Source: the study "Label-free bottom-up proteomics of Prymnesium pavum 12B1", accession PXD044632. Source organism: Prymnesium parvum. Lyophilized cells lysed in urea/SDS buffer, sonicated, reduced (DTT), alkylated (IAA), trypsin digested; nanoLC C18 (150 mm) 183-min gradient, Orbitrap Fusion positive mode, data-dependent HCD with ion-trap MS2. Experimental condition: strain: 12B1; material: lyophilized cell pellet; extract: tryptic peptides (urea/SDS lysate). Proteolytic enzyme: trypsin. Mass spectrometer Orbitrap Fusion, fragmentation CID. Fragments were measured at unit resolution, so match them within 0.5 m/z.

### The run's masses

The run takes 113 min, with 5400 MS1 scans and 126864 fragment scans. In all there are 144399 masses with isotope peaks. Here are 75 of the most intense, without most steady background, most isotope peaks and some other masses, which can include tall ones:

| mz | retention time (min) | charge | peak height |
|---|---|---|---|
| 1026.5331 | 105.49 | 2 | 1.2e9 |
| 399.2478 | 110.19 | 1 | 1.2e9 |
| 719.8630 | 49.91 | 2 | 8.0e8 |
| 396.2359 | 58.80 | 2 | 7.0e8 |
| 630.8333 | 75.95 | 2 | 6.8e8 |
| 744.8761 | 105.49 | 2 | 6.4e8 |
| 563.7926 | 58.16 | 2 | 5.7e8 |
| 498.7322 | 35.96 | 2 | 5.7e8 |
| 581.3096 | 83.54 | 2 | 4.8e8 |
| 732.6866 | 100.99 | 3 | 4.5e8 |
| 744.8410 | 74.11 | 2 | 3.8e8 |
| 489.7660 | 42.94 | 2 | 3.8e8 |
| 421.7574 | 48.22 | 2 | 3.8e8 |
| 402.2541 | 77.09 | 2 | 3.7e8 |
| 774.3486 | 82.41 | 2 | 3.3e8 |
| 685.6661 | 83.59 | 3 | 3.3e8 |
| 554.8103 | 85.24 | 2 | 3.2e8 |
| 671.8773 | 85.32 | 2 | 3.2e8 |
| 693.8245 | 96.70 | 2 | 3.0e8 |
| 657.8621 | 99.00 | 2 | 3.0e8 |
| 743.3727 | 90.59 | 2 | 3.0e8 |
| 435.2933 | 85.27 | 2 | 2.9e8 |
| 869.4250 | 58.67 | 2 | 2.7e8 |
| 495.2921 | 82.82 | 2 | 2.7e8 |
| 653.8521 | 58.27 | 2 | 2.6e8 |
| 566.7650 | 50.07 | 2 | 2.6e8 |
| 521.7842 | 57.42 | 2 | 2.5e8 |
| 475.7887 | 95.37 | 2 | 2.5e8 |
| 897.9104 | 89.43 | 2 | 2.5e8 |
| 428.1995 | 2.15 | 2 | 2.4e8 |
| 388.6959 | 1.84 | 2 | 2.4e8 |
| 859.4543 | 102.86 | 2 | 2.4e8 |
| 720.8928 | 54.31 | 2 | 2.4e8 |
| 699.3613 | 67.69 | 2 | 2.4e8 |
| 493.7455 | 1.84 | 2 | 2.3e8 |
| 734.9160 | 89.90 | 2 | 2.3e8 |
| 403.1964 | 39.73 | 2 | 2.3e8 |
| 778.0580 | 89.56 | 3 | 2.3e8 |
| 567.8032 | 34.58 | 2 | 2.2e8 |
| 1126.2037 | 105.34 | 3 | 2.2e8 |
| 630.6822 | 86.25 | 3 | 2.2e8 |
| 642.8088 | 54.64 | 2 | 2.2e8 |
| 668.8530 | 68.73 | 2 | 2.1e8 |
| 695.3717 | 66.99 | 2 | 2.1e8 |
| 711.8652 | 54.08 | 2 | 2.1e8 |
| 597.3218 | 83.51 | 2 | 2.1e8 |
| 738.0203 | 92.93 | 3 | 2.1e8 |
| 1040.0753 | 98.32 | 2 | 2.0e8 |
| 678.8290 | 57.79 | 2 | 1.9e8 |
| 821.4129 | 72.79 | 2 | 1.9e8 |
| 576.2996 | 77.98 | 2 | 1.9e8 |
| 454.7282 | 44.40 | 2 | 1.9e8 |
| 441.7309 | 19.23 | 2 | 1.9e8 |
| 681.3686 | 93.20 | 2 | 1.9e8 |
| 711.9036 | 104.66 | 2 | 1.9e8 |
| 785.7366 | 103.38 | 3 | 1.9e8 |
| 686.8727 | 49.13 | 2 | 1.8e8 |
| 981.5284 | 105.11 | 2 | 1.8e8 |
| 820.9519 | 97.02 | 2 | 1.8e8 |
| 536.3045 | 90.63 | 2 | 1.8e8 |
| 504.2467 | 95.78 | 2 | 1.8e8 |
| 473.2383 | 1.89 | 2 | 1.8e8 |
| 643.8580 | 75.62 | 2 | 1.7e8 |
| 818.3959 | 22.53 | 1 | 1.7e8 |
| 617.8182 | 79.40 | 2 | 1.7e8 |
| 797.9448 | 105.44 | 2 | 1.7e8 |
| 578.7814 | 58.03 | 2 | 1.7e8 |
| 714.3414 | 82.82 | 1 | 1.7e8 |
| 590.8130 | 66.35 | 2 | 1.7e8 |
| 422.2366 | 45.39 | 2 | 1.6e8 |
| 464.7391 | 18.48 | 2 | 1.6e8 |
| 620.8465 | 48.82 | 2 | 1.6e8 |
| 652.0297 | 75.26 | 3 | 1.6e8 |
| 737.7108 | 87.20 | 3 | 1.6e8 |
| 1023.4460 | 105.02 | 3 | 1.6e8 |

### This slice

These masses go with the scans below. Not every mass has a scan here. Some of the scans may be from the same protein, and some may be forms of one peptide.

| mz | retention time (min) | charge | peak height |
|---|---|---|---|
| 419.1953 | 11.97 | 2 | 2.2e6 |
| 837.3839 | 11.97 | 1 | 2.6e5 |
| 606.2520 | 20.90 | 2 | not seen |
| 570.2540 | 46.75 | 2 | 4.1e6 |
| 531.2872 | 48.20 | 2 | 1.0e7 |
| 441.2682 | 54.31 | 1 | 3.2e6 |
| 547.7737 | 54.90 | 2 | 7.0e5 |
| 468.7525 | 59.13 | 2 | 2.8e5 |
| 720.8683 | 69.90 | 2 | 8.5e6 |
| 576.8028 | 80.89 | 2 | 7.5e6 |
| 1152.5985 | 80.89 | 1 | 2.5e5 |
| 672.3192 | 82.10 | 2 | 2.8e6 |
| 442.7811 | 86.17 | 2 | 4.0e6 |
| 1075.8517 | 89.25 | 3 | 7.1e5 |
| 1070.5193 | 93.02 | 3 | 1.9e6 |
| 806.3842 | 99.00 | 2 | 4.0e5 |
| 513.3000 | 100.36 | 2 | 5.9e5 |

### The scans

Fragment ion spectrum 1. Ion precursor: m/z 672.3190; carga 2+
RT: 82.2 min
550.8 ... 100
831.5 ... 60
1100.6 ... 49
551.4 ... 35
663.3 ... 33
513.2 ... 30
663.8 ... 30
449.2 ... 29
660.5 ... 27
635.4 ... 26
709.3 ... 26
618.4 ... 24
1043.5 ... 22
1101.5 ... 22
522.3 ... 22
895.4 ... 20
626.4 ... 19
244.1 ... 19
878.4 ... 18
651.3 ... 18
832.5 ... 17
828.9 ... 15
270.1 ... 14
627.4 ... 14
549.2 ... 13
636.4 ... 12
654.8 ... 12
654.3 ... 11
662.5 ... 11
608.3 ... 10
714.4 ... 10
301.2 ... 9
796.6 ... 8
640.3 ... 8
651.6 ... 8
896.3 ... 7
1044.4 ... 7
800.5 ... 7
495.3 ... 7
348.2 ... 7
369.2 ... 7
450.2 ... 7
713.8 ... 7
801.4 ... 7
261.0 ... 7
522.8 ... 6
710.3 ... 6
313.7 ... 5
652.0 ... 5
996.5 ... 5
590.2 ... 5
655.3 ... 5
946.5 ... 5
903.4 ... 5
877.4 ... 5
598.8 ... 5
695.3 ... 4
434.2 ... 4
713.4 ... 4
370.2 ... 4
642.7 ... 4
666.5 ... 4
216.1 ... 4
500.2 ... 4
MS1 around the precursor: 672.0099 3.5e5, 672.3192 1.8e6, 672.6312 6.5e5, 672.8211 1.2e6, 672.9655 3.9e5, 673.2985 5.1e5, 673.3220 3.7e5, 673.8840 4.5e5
Fragment assignments:
m/z 261.0: y2 +NK
m/z 348.2: y3 +S
m/z 449.2: y4 +T
m/z 635.4: y5 +W
m/z 831.5: y7 +PV
m/z 946.5: y8 +D
m/z 1043.5: y9 +P
m/z 522.3: y9^2+
m/z 1100.6: y10 +G
m/z 550.8: y10^2+
m/z 244.1: b2 +GW
m/z 301.2: b3 +G
m/z 513.2: b5 +PD
m/z 709.3: b7 +PV
m/z 895.4: b8 +W
m/z 996.5: b9 +T
m/z 495.3: b5-H2O
m/z 877.4: b8-H2O
m/z 216.1: a2
m/z 663.3: p-H2O^2+
m/z 450.2: y4 iso1
m/z 636.4: y5 iso1
m/z 710.3: b7 iso1
m/z 832.5: y7 iso1
m/z 896.3: b8 iso1
m/z 1044.4: y9 iso1
m/z 1101.5: y10 iso1
Leading candidate: GWGPDPVWTSNK (99%)
Source protein: FAD-binding FR-type domain-containing protein (AB1Y20_022944, A0AB34JF99)

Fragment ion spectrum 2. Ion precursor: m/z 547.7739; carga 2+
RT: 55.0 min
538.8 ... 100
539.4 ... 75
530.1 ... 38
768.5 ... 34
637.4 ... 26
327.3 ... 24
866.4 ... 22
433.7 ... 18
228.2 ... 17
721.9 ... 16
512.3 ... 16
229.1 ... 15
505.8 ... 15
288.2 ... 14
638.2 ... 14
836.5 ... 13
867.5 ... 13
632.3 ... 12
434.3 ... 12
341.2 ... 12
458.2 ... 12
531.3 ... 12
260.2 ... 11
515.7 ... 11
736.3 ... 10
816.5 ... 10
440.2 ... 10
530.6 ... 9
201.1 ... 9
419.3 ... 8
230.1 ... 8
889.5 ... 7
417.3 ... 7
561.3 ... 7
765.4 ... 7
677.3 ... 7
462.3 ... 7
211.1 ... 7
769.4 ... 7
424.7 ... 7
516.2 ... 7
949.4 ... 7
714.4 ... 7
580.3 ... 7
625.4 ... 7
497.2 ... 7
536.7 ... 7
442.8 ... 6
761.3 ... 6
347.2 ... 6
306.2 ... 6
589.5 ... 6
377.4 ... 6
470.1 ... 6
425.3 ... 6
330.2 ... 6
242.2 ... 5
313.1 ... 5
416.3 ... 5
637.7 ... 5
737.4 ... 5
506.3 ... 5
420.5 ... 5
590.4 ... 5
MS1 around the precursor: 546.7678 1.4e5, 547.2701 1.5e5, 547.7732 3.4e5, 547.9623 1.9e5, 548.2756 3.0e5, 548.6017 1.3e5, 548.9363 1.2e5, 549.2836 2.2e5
Fragment assignments:
m/z 288.2: y2 +LR
m/z 417.3: y3 +E
m/z 580.3: y4 +Y
m/z 637.4: y5 +G
m/z 765.4: y6 +Q
m/z 866.4: y7 +T
m/z 433.7: y7^2+
m/z 229.1: b2 +ID
m/z 330.2: b3 +T
m/z 458.2: b4 +Q
m/z 211.1: b2-H2O
m/z 440.2: b4-H2O
m/z 497.2: b5-H2O
m/z 201.1: a2
m/z 538.8: p-H2O^2+
m/z 867.5: y7 iso1
Leading candidate: IDTQGYELR (99%)
Source protein: Methyltransferase FkbM domain-containing protein (AB1Y20_009421, A0AB34K5M9)

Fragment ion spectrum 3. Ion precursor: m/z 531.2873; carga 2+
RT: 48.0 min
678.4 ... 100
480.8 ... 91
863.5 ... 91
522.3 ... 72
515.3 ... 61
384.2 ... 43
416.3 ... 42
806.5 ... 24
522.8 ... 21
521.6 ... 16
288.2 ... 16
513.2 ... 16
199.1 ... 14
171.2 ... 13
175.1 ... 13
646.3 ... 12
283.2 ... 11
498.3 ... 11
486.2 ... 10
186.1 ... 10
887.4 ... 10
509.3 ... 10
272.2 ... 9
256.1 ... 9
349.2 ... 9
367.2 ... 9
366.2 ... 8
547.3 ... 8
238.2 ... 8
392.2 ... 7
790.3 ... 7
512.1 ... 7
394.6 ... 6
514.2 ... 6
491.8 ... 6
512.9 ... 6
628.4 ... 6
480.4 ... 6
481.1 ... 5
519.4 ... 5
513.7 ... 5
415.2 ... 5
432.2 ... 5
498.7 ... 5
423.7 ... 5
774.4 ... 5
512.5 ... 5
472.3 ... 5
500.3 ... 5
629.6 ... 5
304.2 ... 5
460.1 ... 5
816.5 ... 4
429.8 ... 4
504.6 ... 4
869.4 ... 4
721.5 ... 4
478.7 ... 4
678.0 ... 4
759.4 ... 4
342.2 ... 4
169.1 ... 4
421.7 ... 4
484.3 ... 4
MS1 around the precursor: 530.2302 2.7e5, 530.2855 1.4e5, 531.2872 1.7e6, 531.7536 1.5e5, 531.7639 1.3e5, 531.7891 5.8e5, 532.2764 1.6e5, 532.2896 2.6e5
Fragment assignments:
m/z 175.1: y1 +R
m/z 288.2: y2 +I
m/z 416.3: y3 +Q
m/z 515.3: y4 +V
m/z 678.4: y5 +Y
m/z 806.5: y6 +Q
m/z 863.5: y7 +G
m/z 480.8: y8^2+ +P
m/z 199.1: b2 +TP
m/z 256.1: b3 +G
m/z 384.2: b4 +Q
m/z 547.3: b5 +Y
m/z 646.3: b6 +V
m/z 774.4: b7 +Q
m/z 887.4: b8 +I
m/z 498.3: y4-NH3
m/z 238.2: b3-H2O
m/z 366.2: b4-H2O
m/z 367.2: b4-NH3
m/z 869.4: b8-H2O
m/z 171.2: a2
m/z 522.3: p-H2O^2+
Leading candidate: TPGQYVQIR (99%)
Source protein: FAD-binding FR-type domain-containing protein (AB1Y20_022944, A0AB34JF99)

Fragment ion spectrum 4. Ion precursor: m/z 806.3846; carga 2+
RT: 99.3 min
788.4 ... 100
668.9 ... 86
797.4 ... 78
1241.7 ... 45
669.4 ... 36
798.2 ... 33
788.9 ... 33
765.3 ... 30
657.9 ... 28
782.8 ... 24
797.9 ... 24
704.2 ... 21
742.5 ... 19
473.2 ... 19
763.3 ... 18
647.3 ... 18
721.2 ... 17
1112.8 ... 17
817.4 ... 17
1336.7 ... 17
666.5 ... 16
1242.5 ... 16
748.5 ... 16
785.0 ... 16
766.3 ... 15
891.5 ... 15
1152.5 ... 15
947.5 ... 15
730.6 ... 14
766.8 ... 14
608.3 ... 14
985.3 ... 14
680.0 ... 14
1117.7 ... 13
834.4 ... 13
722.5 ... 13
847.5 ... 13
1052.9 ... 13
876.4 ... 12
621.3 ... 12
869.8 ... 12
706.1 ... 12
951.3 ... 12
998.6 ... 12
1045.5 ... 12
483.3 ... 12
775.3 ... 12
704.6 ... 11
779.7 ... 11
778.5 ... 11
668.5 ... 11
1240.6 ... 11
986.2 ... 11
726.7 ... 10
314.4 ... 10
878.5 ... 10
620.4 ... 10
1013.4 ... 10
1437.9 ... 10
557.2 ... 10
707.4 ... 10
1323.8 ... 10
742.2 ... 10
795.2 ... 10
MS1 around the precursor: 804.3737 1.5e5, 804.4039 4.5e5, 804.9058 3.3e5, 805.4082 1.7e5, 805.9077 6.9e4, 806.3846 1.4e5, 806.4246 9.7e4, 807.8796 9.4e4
Fragment assignments:
m/z 608.3: y5
m/z 721.2: y6 +L
m/z 834.4: y7 +I
m/z 1152.5: y10 +SC[Carbamidomethyl]A
m/z 620.4: y11^2+ +S
m/z 1336.7: y12 +P
m/z 668.9: y12^2+
m/z 742.5: y13^2+ +F
m/z 707.4: b7
m/z 778.5: b8 +A
m/z 891.5: b9 +I
m/z 1117.7: b11 +LL
m/z 817.4: y7-NH3
m/z 797.4: p-H2O^2+
Leading candidate: AGFPSSC[Carbamidomethyl]AILLC[Carbamidomethyl]GMK (99%)
Source protein: FAD-binding FR-type domain-containing protein (AB1Y20_022944, A0AB34JF99)

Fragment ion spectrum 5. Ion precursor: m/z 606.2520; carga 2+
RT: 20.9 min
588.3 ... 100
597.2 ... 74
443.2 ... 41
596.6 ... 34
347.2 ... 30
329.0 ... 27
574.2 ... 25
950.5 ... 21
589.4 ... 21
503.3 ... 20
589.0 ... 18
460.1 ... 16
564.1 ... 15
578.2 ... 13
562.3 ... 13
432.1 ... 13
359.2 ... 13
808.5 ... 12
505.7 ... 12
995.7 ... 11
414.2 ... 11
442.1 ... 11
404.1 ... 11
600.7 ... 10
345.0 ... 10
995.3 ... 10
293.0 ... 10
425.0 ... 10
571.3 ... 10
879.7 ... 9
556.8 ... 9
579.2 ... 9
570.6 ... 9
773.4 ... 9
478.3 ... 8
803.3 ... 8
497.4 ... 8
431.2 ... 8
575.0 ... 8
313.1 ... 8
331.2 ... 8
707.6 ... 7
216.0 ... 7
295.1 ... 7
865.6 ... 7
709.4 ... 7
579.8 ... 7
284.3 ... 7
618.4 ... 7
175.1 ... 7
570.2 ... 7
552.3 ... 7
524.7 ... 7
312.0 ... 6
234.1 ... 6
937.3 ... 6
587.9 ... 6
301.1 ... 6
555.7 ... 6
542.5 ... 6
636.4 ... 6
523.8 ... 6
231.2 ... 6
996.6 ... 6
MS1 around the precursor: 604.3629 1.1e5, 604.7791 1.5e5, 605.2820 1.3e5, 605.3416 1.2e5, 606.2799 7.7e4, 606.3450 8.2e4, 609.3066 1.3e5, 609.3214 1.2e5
Fragment assignments:
m/z 404.1: y3 +EQK
m/z 503.3: y4 +V
m/z 618.4: y5 +D
m/z 803.3: y7 +QG
m/z 950.5: y8 +M[Oxidation]
m/z 555.7: y9^2+ +C[Carbamidomethyl]
m/z 709.4: b6
m/z 937.3: b8 +VE
m/z 234.1: a2
m/z 597.2: p-H2O^2+
Leading candidate: TC[Carbamidomethyl]M[Oxidation]QGDVEQK (99%)
Source protein: Mitochondrial carrier protein (AB1Y20_020160, A0AB34JWA7)

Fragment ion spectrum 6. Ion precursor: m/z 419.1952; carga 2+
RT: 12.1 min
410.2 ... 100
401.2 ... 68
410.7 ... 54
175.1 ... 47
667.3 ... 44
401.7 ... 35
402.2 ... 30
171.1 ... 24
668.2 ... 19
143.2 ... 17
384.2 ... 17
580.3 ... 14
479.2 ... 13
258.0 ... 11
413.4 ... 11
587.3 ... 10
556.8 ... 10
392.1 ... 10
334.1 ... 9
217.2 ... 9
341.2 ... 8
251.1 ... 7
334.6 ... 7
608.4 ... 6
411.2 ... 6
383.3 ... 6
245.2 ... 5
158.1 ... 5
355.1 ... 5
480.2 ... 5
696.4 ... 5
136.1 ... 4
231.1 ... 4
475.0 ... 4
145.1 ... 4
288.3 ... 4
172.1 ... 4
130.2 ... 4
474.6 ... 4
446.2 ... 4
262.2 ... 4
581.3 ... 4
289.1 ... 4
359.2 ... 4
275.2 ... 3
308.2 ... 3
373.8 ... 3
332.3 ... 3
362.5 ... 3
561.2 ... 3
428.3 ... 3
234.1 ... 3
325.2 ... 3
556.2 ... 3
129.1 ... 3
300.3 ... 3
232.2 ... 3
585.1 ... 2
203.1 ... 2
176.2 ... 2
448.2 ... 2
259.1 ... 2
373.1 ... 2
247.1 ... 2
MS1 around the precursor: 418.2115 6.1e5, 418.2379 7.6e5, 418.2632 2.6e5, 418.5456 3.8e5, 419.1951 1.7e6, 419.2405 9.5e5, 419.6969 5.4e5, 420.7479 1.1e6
Fragment assignments:
m/z 175.1: y1 +R
m/z 392.1: y3 +C[Carbamidomethyl]G
m/z 479.2: y4 +S
m/z 580.3: y5 +T
m/z 667.3: y6 +S
m/z 334.1: y6^2+
m/z 171.1: b2 +GL
m/z 258.0: b3 +S
m/z 359.2: b4 +T
m/z 446.2: b5 +S
m/z 158.1: y1-NH3
m/z 341.2: b4-H2O
m/z 428.3: b5-H2O
m/z 143.2: a2
m/z 410.2: p-H2O^2+
m/z 480.2: y4 iso1
m/z 581.3: y5 iso1
m/z 668.2: y6 iso1
Leading candidate: GLSTSC[Carbamidomethyl]GR (99%)
Source protein: Mitochondrial carrier protein (AB1Y20_020160, A0AB34JWA7)

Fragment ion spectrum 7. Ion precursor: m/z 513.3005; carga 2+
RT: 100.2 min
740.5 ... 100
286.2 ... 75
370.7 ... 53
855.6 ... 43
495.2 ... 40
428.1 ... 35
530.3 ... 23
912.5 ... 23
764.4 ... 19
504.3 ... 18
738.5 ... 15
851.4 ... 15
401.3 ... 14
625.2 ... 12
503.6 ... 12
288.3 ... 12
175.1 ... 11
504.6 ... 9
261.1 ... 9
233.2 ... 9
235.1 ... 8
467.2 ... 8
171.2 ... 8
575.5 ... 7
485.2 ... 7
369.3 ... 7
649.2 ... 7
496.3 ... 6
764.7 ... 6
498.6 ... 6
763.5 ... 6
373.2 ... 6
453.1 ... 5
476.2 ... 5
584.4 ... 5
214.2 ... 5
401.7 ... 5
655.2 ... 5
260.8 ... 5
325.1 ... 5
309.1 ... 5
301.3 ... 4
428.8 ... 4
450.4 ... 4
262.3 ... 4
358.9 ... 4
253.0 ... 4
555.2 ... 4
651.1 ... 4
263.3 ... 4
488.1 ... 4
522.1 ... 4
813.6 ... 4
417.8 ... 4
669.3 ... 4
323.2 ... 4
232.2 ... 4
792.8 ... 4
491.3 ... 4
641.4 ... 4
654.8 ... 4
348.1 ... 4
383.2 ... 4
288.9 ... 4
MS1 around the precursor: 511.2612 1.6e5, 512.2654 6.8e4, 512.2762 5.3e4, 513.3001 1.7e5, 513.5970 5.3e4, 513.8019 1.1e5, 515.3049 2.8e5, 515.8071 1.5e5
Fragment assignments:
m/z 175.1: y1 +R
m/z 288.3: y2 +L
m/z 401.3: y3 +L
m/z 530.3: y4 +E
m/z 740.5: y6 +PL
m/z 370.7: y6^2+
m/z 855.6: y7 +D
m/z 428.1: y7^2+
m/z 912.5: y8 +G
m/z 171.2: b2 +LG
m/z 286.2: b3 +D
m/z 625.2: b6 +PLE
m/z 738.5: b7 +L
m/z 851.4: b8 +L
m/z 504.3: p-H2O^2+
Leading candidate: LGDPLELLR (99%)
Source protein: Methyltransferase FkbM domain-containing protein (AB1Y20_009421, A0AB34K5M9)

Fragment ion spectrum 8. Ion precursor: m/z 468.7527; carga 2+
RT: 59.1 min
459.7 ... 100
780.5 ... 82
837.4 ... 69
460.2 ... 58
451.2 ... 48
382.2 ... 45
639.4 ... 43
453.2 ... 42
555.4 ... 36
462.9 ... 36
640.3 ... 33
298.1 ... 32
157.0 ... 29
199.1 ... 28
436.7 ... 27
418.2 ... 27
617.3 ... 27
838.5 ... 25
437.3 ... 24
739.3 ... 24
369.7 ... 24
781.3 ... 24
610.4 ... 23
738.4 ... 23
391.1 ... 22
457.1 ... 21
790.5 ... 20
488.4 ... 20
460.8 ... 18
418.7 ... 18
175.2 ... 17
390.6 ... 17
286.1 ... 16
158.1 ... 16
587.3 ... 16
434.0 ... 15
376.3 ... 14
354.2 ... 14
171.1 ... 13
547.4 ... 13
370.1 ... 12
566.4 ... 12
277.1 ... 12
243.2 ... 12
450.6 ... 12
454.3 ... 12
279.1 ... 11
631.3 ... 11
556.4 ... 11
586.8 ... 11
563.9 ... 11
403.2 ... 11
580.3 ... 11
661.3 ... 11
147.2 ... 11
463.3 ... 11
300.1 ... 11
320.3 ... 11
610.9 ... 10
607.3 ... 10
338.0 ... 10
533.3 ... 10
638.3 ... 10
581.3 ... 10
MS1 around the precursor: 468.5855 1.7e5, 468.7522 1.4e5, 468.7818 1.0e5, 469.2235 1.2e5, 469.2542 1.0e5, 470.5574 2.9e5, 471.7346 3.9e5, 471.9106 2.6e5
Fragment assignments:
m/z 147.2: y1 +K
m/z 488.4: y4 +ELV
m/z 617.3: y5 +E
m/z 780.5: y6 +Y
m/z 837.4: y7 +G
m/z 157.0: b2 +VG
m/z 320.3: b3 +Y
m/z 790.5: b7
m/z 459.7: p-H2O^2+
m/z 781.3: y6 iso1
m/z 838.5: y7 iso1
Leading candidate: VGYEELVK (65%)
Source protein: Serine aminopeptidase S33 domain-containing protein (AB1Y20_005970, A0AB34J192), if the peptide is right

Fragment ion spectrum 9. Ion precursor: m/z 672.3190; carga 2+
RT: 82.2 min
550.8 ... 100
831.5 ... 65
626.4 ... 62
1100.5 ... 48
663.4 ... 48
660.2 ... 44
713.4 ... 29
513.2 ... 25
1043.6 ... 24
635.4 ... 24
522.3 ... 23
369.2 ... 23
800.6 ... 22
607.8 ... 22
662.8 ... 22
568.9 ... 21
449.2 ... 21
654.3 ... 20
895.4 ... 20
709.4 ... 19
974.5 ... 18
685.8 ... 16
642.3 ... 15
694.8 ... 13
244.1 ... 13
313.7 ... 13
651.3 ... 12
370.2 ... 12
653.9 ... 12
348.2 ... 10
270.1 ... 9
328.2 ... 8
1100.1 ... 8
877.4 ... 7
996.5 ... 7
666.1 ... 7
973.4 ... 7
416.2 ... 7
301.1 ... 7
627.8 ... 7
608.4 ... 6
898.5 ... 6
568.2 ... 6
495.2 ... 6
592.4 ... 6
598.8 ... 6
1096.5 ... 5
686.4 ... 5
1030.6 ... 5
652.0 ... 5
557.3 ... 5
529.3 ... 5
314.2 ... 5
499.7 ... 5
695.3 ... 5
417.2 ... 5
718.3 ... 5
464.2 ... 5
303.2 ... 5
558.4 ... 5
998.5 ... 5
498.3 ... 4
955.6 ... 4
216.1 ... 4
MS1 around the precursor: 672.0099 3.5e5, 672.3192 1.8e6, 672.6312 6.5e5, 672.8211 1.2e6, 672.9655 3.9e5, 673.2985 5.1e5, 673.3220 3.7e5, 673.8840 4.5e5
The same precursor as scan 1 and at about the same time. Recurring here: scan 1's y3, y4, y5, y7, y9, y9^2+, y10 and y10^2+.
Fragment assignments:
m/z 348.2: y3 +SNK
m/z 449.2: y4 +T
m/z 635.4: y5 +W
m/z 831.5: y7 +PV
m/z 416.2: y7^2+
m/z 1043.6: y9 +PD
m/z 522.3: y9^2+
m/z 1100.5: y10 +G
m/z 550.8: y10^2+
m/z 244.1: b2 +GW
m/z 301.1: b3 +G
m/z 513.2: b5 +PD
m/z 709.4: b7 +PV
m/z 895.4: b8 +W
m/z 996.5: b9 +T
m/z 495.2: b5-H2O
m/z 592.4: b6-H2O
m/z 877.4: b8-H2O
m/z 216.1: a2
m/z 663.4: p-H2O^2+
Leading candidate: GWGPDPVWTSNK (99%)
Source protein: FAD-binding FR-type domain-containing protein (AB1Y20_022944, A0AB34JF99)

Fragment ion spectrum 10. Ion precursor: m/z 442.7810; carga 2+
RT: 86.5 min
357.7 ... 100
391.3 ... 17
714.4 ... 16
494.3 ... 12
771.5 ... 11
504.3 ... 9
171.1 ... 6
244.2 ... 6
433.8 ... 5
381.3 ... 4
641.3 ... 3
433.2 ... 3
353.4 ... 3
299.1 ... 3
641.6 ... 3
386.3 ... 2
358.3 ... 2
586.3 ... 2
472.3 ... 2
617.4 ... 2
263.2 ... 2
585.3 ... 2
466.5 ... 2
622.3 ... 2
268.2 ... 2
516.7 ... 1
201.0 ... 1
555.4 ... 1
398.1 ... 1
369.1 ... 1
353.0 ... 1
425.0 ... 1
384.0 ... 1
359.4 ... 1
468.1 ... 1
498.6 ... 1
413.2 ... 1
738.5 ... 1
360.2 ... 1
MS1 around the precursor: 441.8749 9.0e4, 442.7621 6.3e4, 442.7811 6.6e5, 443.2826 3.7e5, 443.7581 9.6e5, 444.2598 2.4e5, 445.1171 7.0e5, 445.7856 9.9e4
Fragment assignments:
m/z 244.2: y2 +PK
m/z 391.3: y3 +F
m/z 504.3: y4 +L
m/z 617.4: y5 +L
m/z 714.4: y6 +P
m/z 357.7: y6^2+
m/z 771.5: y7 +G
m/z 386.3: y7^2+
m/z 171.1: b2 +LG
m/z 381.3: b4 +PL
m/z 494.3: b5 +L
m/z 641.3: b6 +F
m/z 353.4: a4
m/z 433.8: p-H2O^2+
Leading candidate: LGPLLFPK (99%)
Source protein: Mitochondrial carrier protein (AB1Y20_020160, A0AB34JWA7)

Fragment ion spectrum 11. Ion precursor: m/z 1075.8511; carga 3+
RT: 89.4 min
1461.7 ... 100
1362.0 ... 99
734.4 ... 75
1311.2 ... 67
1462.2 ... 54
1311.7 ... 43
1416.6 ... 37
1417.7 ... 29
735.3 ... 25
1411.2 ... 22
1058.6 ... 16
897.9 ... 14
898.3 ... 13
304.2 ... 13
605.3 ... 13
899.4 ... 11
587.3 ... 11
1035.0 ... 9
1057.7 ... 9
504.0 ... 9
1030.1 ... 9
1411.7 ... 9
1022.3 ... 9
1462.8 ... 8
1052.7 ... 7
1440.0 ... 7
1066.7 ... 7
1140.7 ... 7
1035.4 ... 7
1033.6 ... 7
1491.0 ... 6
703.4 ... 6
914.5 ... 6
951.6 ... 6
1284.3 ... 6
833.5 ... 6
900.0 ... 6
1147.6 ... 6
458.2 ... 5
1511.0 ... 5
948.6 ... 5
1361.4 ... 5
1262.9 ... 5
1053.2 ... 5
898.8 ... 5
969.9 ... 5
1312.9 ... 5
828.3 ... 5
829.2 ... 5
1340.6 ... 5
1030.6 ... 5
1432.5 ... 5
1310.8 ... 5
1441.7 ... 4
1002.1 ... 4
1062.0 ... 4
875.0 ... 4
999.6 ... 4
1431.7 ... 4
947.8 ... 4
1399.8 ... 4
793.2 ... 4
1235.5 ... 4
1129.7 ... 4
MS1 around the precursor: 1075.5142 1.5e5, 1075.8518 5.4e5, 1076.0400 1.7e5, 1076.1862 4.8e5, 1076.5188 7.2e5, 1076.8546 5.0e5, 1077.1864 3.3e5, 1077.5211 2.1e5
Fragment assignments:
m/z 703.4: y6
m/z 1022.3: y9 +GYV
m/z 1340.6: y12 +GC[Carbamidomethyl]T
m/z 1441.7: y13 +T
m/z 1035.0: y19^2+
m/z 1311.2: y24^2+
m/z 1362.0: y25^2+ +T
m/z 1411.2: y26^2+ +V
m/z 1461.7: y27^2+ +T
m/z 304.2: b3 +M[Oxidation]GV
m/z 504.0: b5 +TV
m/z 605.3: b6 +T
m/z 914.5: b9 +PVI
m/z 587.3: b6-H2O
Leading candidate: M[Oxidation]GVTVTPVISRPEGTGWTGC[Carbamidomethyl]TGYVQEVAEK (90%)
Source protein: FAD-binding FR-type domain-containing protein (AB1Y20_022944, A0AB34JF99)

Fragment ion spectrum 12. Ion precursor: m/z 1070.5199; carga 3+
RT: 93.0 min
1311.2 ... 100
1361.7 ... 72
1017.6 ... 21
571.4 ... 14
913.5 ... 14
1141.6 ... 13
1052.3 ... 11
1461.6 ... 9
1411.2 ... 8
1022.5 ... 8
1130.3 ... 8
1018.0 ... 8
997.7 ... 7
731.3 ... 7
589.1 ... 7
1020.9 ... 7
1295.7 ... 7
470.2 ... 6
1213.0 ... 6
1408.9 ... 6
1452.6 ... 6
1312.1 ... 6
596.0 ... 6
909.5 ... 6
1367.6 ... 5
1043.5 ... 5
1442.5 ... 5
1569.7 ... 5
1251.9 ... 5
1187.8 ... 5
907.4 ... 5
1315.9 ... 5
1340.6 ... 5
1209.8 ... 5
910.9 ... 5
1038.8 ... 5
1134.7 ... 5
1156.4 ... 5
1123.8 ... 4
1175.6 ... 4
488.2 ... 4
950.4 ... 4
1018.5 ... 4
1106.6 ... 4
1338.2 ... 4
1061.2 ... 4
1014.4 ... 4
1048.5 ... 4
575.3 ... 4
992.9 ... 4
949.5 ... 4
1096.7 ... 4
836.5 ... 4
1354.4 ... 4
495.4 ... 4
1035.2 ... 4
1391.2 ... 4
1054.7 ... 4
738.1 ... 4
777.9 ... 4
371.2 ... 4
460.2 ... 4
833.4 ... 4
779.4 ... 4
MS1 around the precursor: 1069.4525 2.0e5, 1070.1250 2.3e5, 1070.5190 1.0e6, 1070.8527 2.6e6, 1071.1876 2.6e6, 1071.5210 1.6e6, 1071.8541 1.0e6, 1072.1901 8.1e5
Relative to scan 11, this peptide measures about 15.99 Da lighter. The peaks in common include scan 11's y9, y12, y24^2+, y25^2+, y26^2+ and y27^2+. Shifted by that mass: scan 11's b5 to 488.2, b6 to 589.1.
Fragment assignments:
m/z 575.3: y5
m/z 1022.5: y9
m/z 1340.6: y12 +GC[Carbamidomethyl]T
m/z 1156.4: y21^2+
m/z 1213.0: y22^2+ +I
m/z 1311.2: y24^2+ +PV
m/z 1361.7: y25^2+ +T
m/z 1411.2: y26^2+ +V
m/z 1461.6: y27^2+ +T
m/z 488.2: b5
m/z 589.1: b6 +T
m/z 1141.6: b11
m/z 571.4: b11^2+
m/z 1367.6: b13 +PE
m/z 371.2: b4-H2O
m/z 470.2: b5-H2O
Leading candidate: MGVTVTPVISRPEGTGWTGC[Carbamidomethyl]TGYVQEVAEK (90%)
Source protein: FAD-binding FR-type domain-containing protein (AB1Y20_022944, A0AB34JF99)

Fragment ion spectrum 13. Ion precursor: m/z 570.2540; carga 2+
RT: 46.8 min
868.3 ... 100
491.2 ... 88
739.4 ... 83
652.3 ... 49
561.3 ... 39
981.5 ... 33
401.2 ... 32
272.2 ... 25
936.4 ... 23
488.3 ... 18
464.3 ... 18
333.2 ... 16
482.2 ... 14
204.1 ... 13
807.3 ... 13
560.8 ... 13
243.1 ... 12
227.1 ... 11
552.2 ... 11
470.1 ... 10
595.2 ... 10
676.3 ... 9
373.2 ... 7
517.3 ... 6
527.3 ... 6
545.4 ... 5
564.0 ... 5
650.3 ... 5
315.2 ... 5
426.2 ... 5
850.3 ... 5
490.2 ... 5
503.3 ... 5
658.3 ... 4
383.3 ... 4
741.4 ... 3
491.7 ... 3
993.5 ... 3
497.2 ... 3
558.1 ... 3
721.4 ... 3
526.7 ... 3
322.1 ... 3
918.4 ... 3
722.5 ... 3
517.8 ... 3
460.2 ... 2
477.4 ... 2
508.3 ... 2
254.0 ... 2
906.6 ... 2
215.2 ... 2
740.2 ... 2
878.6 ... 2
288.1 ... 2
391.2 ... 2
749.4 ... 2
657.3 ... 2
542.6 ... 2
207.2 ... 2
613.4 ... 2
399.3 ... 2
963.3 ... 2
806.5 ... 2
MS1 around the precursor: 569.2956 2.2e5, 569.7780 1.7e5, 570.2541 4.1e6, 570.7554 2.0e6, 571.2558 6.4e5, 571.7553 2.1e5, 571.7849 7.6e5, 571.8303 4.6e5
Fragment assignments:
m/z 204.1: y2 +GK
m/z 333.2: y3 +E
m/z 464.3: y4 +M
m/z 595.2: y5 +M
m/z 652.3: y6 +G
m/z 739.4: y7 +S
m/z 868.3: y8 +E
m/z 981.5: y9 +I
m/z 491.2: y9^2+
m/z 526.7: y10^2+ +A
m/z 272.2: b3 +SAI
m/z 401.2: b4 +E
m/z 488.3: b5 +S
m/z 545.4: b6 +G
m/z 676.3: b7 +M
m/z 807.3: b8 +M
m/z 936.4: b9 +E
m/z 993.5: b10 +G
m/z 315.2: y3-H2O
m/z 850.3: y8-H2O
m/z 383.3: b4-H2O
m/z 470.1: b5-H2O
m/z 527.3: b6-H2O
m/z 658.3: b7-H2O
m/z 918.4: b9-H2O
m/z 373.2: a4
m/z 517.3: a6
m/z 561.3: p-H2O^2+
Leading candidate: SAIESGMMEGK (99%)
Source protein: FAD-binding FR-type domain-containing protein (AB1Y20_022944, A0AB34JF99)

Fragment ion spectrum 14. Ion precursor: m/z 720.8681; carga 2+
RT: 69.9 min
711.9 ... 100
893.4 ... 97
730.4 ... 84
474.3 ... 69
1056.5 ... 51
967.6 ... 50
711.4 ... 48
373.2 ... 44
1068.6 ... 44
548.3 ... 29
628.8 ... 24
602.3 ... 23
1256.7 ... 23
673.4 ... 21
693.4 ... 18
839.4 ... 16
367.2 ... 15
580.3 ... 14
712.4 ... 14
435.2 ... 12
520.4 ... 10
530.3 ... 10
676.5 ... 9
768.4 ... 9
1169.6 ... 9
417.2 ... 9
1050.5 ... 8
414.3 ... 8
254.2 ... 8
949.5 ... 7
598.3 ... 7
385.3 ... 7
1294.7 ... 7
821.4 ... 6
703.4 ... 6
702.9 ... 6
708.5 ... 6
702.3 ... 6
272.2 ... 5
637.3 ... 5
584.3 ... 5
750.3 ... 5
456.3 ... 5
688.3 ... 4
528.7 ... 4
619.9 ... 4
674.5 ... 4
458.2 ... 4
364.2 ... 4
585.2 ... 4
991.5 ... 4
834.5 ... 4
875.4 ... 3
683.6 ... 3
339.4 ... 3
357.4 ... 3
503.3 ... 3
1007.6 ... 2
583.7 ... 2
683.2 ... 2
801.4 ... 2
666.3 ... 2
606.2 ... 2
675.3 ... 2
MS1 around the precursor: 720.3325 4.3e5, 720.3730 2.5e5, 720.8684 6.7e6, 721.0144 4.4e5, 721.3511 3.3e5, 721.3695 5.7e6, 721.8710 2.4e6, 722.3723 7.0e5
Fragment assignments:
m/z 373.2: y3 +PEK
m/z 474.3: y4 +T
m/z 602.3: y5 +Q
m/z 673.4: y6 +A
m/z 730.4: y7 +G
m/z 893.4: y8 +Y
m/z 1056.5: y9 +Y
m/z 1169.6: y10 +L
m/z 1256.7: y11 +S
m/z 628.8: y11^2+
m/z 272.2: b3 +AIS
m/z 385.3: b4 +L
m/z 548.3: b5 +Y
m/z 711.4: b6 +Y
m/z 768.4: b7 +G
m/z 839.4: b8 +A
m/z 967.6: b9 +Q
m/z 1068.6: b10 +T
m/z 1294.7: b12 +PE
m/z 456.3: y4-H2O
m/z 584.3: y5-H2O
m/z 875.4: y8-H2O
m/z 676.5: y12-H2O^2+
m/z 254.2: b3-H2O
m/z 367.2: b4-H2O
m/z 530.3: b5-H2O
m/z 693.4: b6-H2O
m/z 821.4: b8-H2O
m/z 949.5: b9-H2O
m/z 1050.5: b10-H2O
m/z 520.4: a5
m/z 711.9: p-H2O^2+
m/z 674.5: y6 iso1
Leading candidate: AISLYYGAQTPEK (99%)
Source protein: FAD-binding FR-type domain-containing protein (AB1Y20_022944, A0AB34JF99)

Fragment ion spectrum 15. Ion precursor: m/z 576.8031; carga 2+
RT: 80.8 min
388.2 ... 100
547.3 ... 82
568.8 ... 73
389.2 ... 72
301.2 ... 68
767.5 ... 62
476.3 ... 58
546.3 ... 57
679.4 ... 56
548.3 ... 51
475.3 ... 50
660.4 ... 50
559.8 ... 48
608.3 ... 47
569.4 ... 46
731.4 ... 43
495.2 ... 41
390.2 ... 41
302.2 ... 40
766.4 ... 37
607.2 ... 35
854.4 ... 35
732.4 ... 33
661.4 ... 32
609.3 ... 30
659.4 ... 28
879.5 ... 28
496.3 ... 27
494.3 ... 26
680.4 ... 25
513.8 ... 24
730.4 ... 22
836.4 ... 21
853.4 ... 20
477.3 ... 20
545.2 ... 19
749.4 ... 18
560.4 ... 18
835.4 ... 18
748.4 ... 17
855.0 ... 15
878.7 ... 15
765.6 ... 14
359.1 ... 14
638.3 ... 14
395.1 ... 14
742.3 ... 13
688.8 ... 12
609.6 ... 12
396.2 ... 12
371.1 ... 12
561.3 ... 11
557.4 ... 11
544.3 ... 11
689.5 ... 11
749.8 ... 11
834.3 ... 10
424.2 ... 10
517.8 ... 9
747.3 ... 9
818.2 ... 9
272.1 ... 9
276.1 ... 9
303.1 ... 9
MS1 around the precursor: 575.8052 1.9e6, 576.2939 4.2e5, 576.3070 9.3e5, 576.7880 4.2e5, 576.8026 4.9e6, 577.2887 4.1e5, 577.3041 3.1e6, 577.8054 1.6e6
Fragment assignments:
m/z 301.2: y3 +PGK
m/z 388.2: y4 +S
m/z 475.3: y5 +S
m/z 546.3: y6 +A
m/z 659.4: y7 +I
m/z 730.4: y8 +A
m/z 276.1: b3 +AGF
m/z 494.3: b5 +FA
m/z 476.3: b5-H2O
m/z 660.4: b7-H2O
m/z 477.3: b5-H2O iso1
Leading candidate: AGFFAIASSPGK (99%)
Source protein: FAD-binding FR-type domain-containing protein (AB1Y20_022944, A0AB34JF99)

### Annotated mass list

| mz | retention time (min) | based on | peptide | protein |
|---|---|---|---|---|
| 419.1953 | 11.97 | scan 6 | GLSTSC[Carbamidomethyl]GR | Mitochondrial carrier protein (A0AB34JWA7) |
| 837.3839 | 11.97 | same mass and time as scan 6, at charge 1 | GLSTSC[Carbamidomethyl]GR | Mitochondrial carrier protein (A0AB34JWA7) |
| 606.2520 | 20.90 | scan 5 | TC[Carbamidomethyl]M[Oxidation]QGDVEQK | Mitochondrial carrier protein (A0AB34JWA7) |
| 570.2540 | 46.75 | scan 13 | SAIESGMMEGK | FAD-binding FR-type domain-containing protein (A0AB34JF99) |
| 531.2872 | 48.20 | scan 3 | TPGQYVQIR | FAD-binding FR-type domain-containing protein (A0AB34JF99) |
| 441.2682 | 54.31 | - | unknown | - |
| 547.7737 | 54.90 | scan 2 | IDTQGYELR | Methyltransferase FkbM domain-containing protein (A0AB34K5M9) |
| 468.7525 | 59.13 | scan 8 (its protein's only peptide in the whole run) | VGYEELVK (uncertain) | Serine aminopeptidase S33 domain-containing protein (A0AB34J192), if the peptide is right (rests on one peptide) |
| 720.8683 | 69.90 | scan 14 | AISLYYGAQTPEK | FAD-binding FR-type domain-containing protein (A0AB34JF99) |
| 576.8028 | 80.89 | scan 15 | AGFFAIASSPGK | FAD-binding FR-type domain-containing protein (A0AB34JF99) |
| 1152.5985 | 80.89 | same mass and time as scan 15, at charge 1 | AGFFAIASSPGK | FAD-binding FR-type domain-containing protein (A0AB34JF99) |
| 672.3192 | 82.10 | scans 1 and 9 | GWGPDPVWTSNK | FAD-binding FR-type domain-containing protein (A0AB34JF99) |
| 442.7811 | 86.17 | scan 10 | LGPLLFPK | Mitochondrial carrier protein (A0AB34JWA7) |
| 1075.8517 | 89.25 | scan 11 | M[Oxidation]GVTVTPVISRPEGTGWTGC[Carbamidomethyl]TGYVQEVAEK | FAD-binding FR-type domain-containing protein (A0AB34JF99) |
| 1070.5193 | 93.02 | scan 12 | MGVTVTPVISRPEGTGWTGC[Carbamidomethyl]TGYVQEVAEK | FAD-binding FR-type domain-containing protein (A0AB34JF99) |
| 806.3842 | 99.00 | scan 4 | AGFPSSC[Carbamidomethyl]AILLC[Carbamidomethyl]GMK | FAD-binding FR-type domain-containing protein (A0AB34JF99) |
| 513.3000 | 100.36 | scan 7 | LGDPLELLR | Methyltransferase FkbM domain-containing protein (A0AB34K5M9) |

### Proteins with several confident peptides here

- Scans 1, 3, 4, 9, 11, 12, 13, 14 and 15: 7 peptides of FAD-binding FR-type domain-containing protein (AB1Y20_022944, A0AB34JF99). These scans cover residues 38-49, 77-85, 92-103, 172-195 and 208-252 of its 276 residues.
- Scans 2 and 7: 2 peptides of Methyltransferase FkbM domain-containing protein (AB1Y20_009421, A0AB34K5M9). These scans cover residues 204-212 and 243-251 of its 376 residues.
- Scans 5, 6 and 10: 3 peptides of Mitochondrial carrier protein (AB1Y20_020160, A0AB34JWA7). These scans cover residues 147-154, 208-217 and 263-270 of its 276 residues.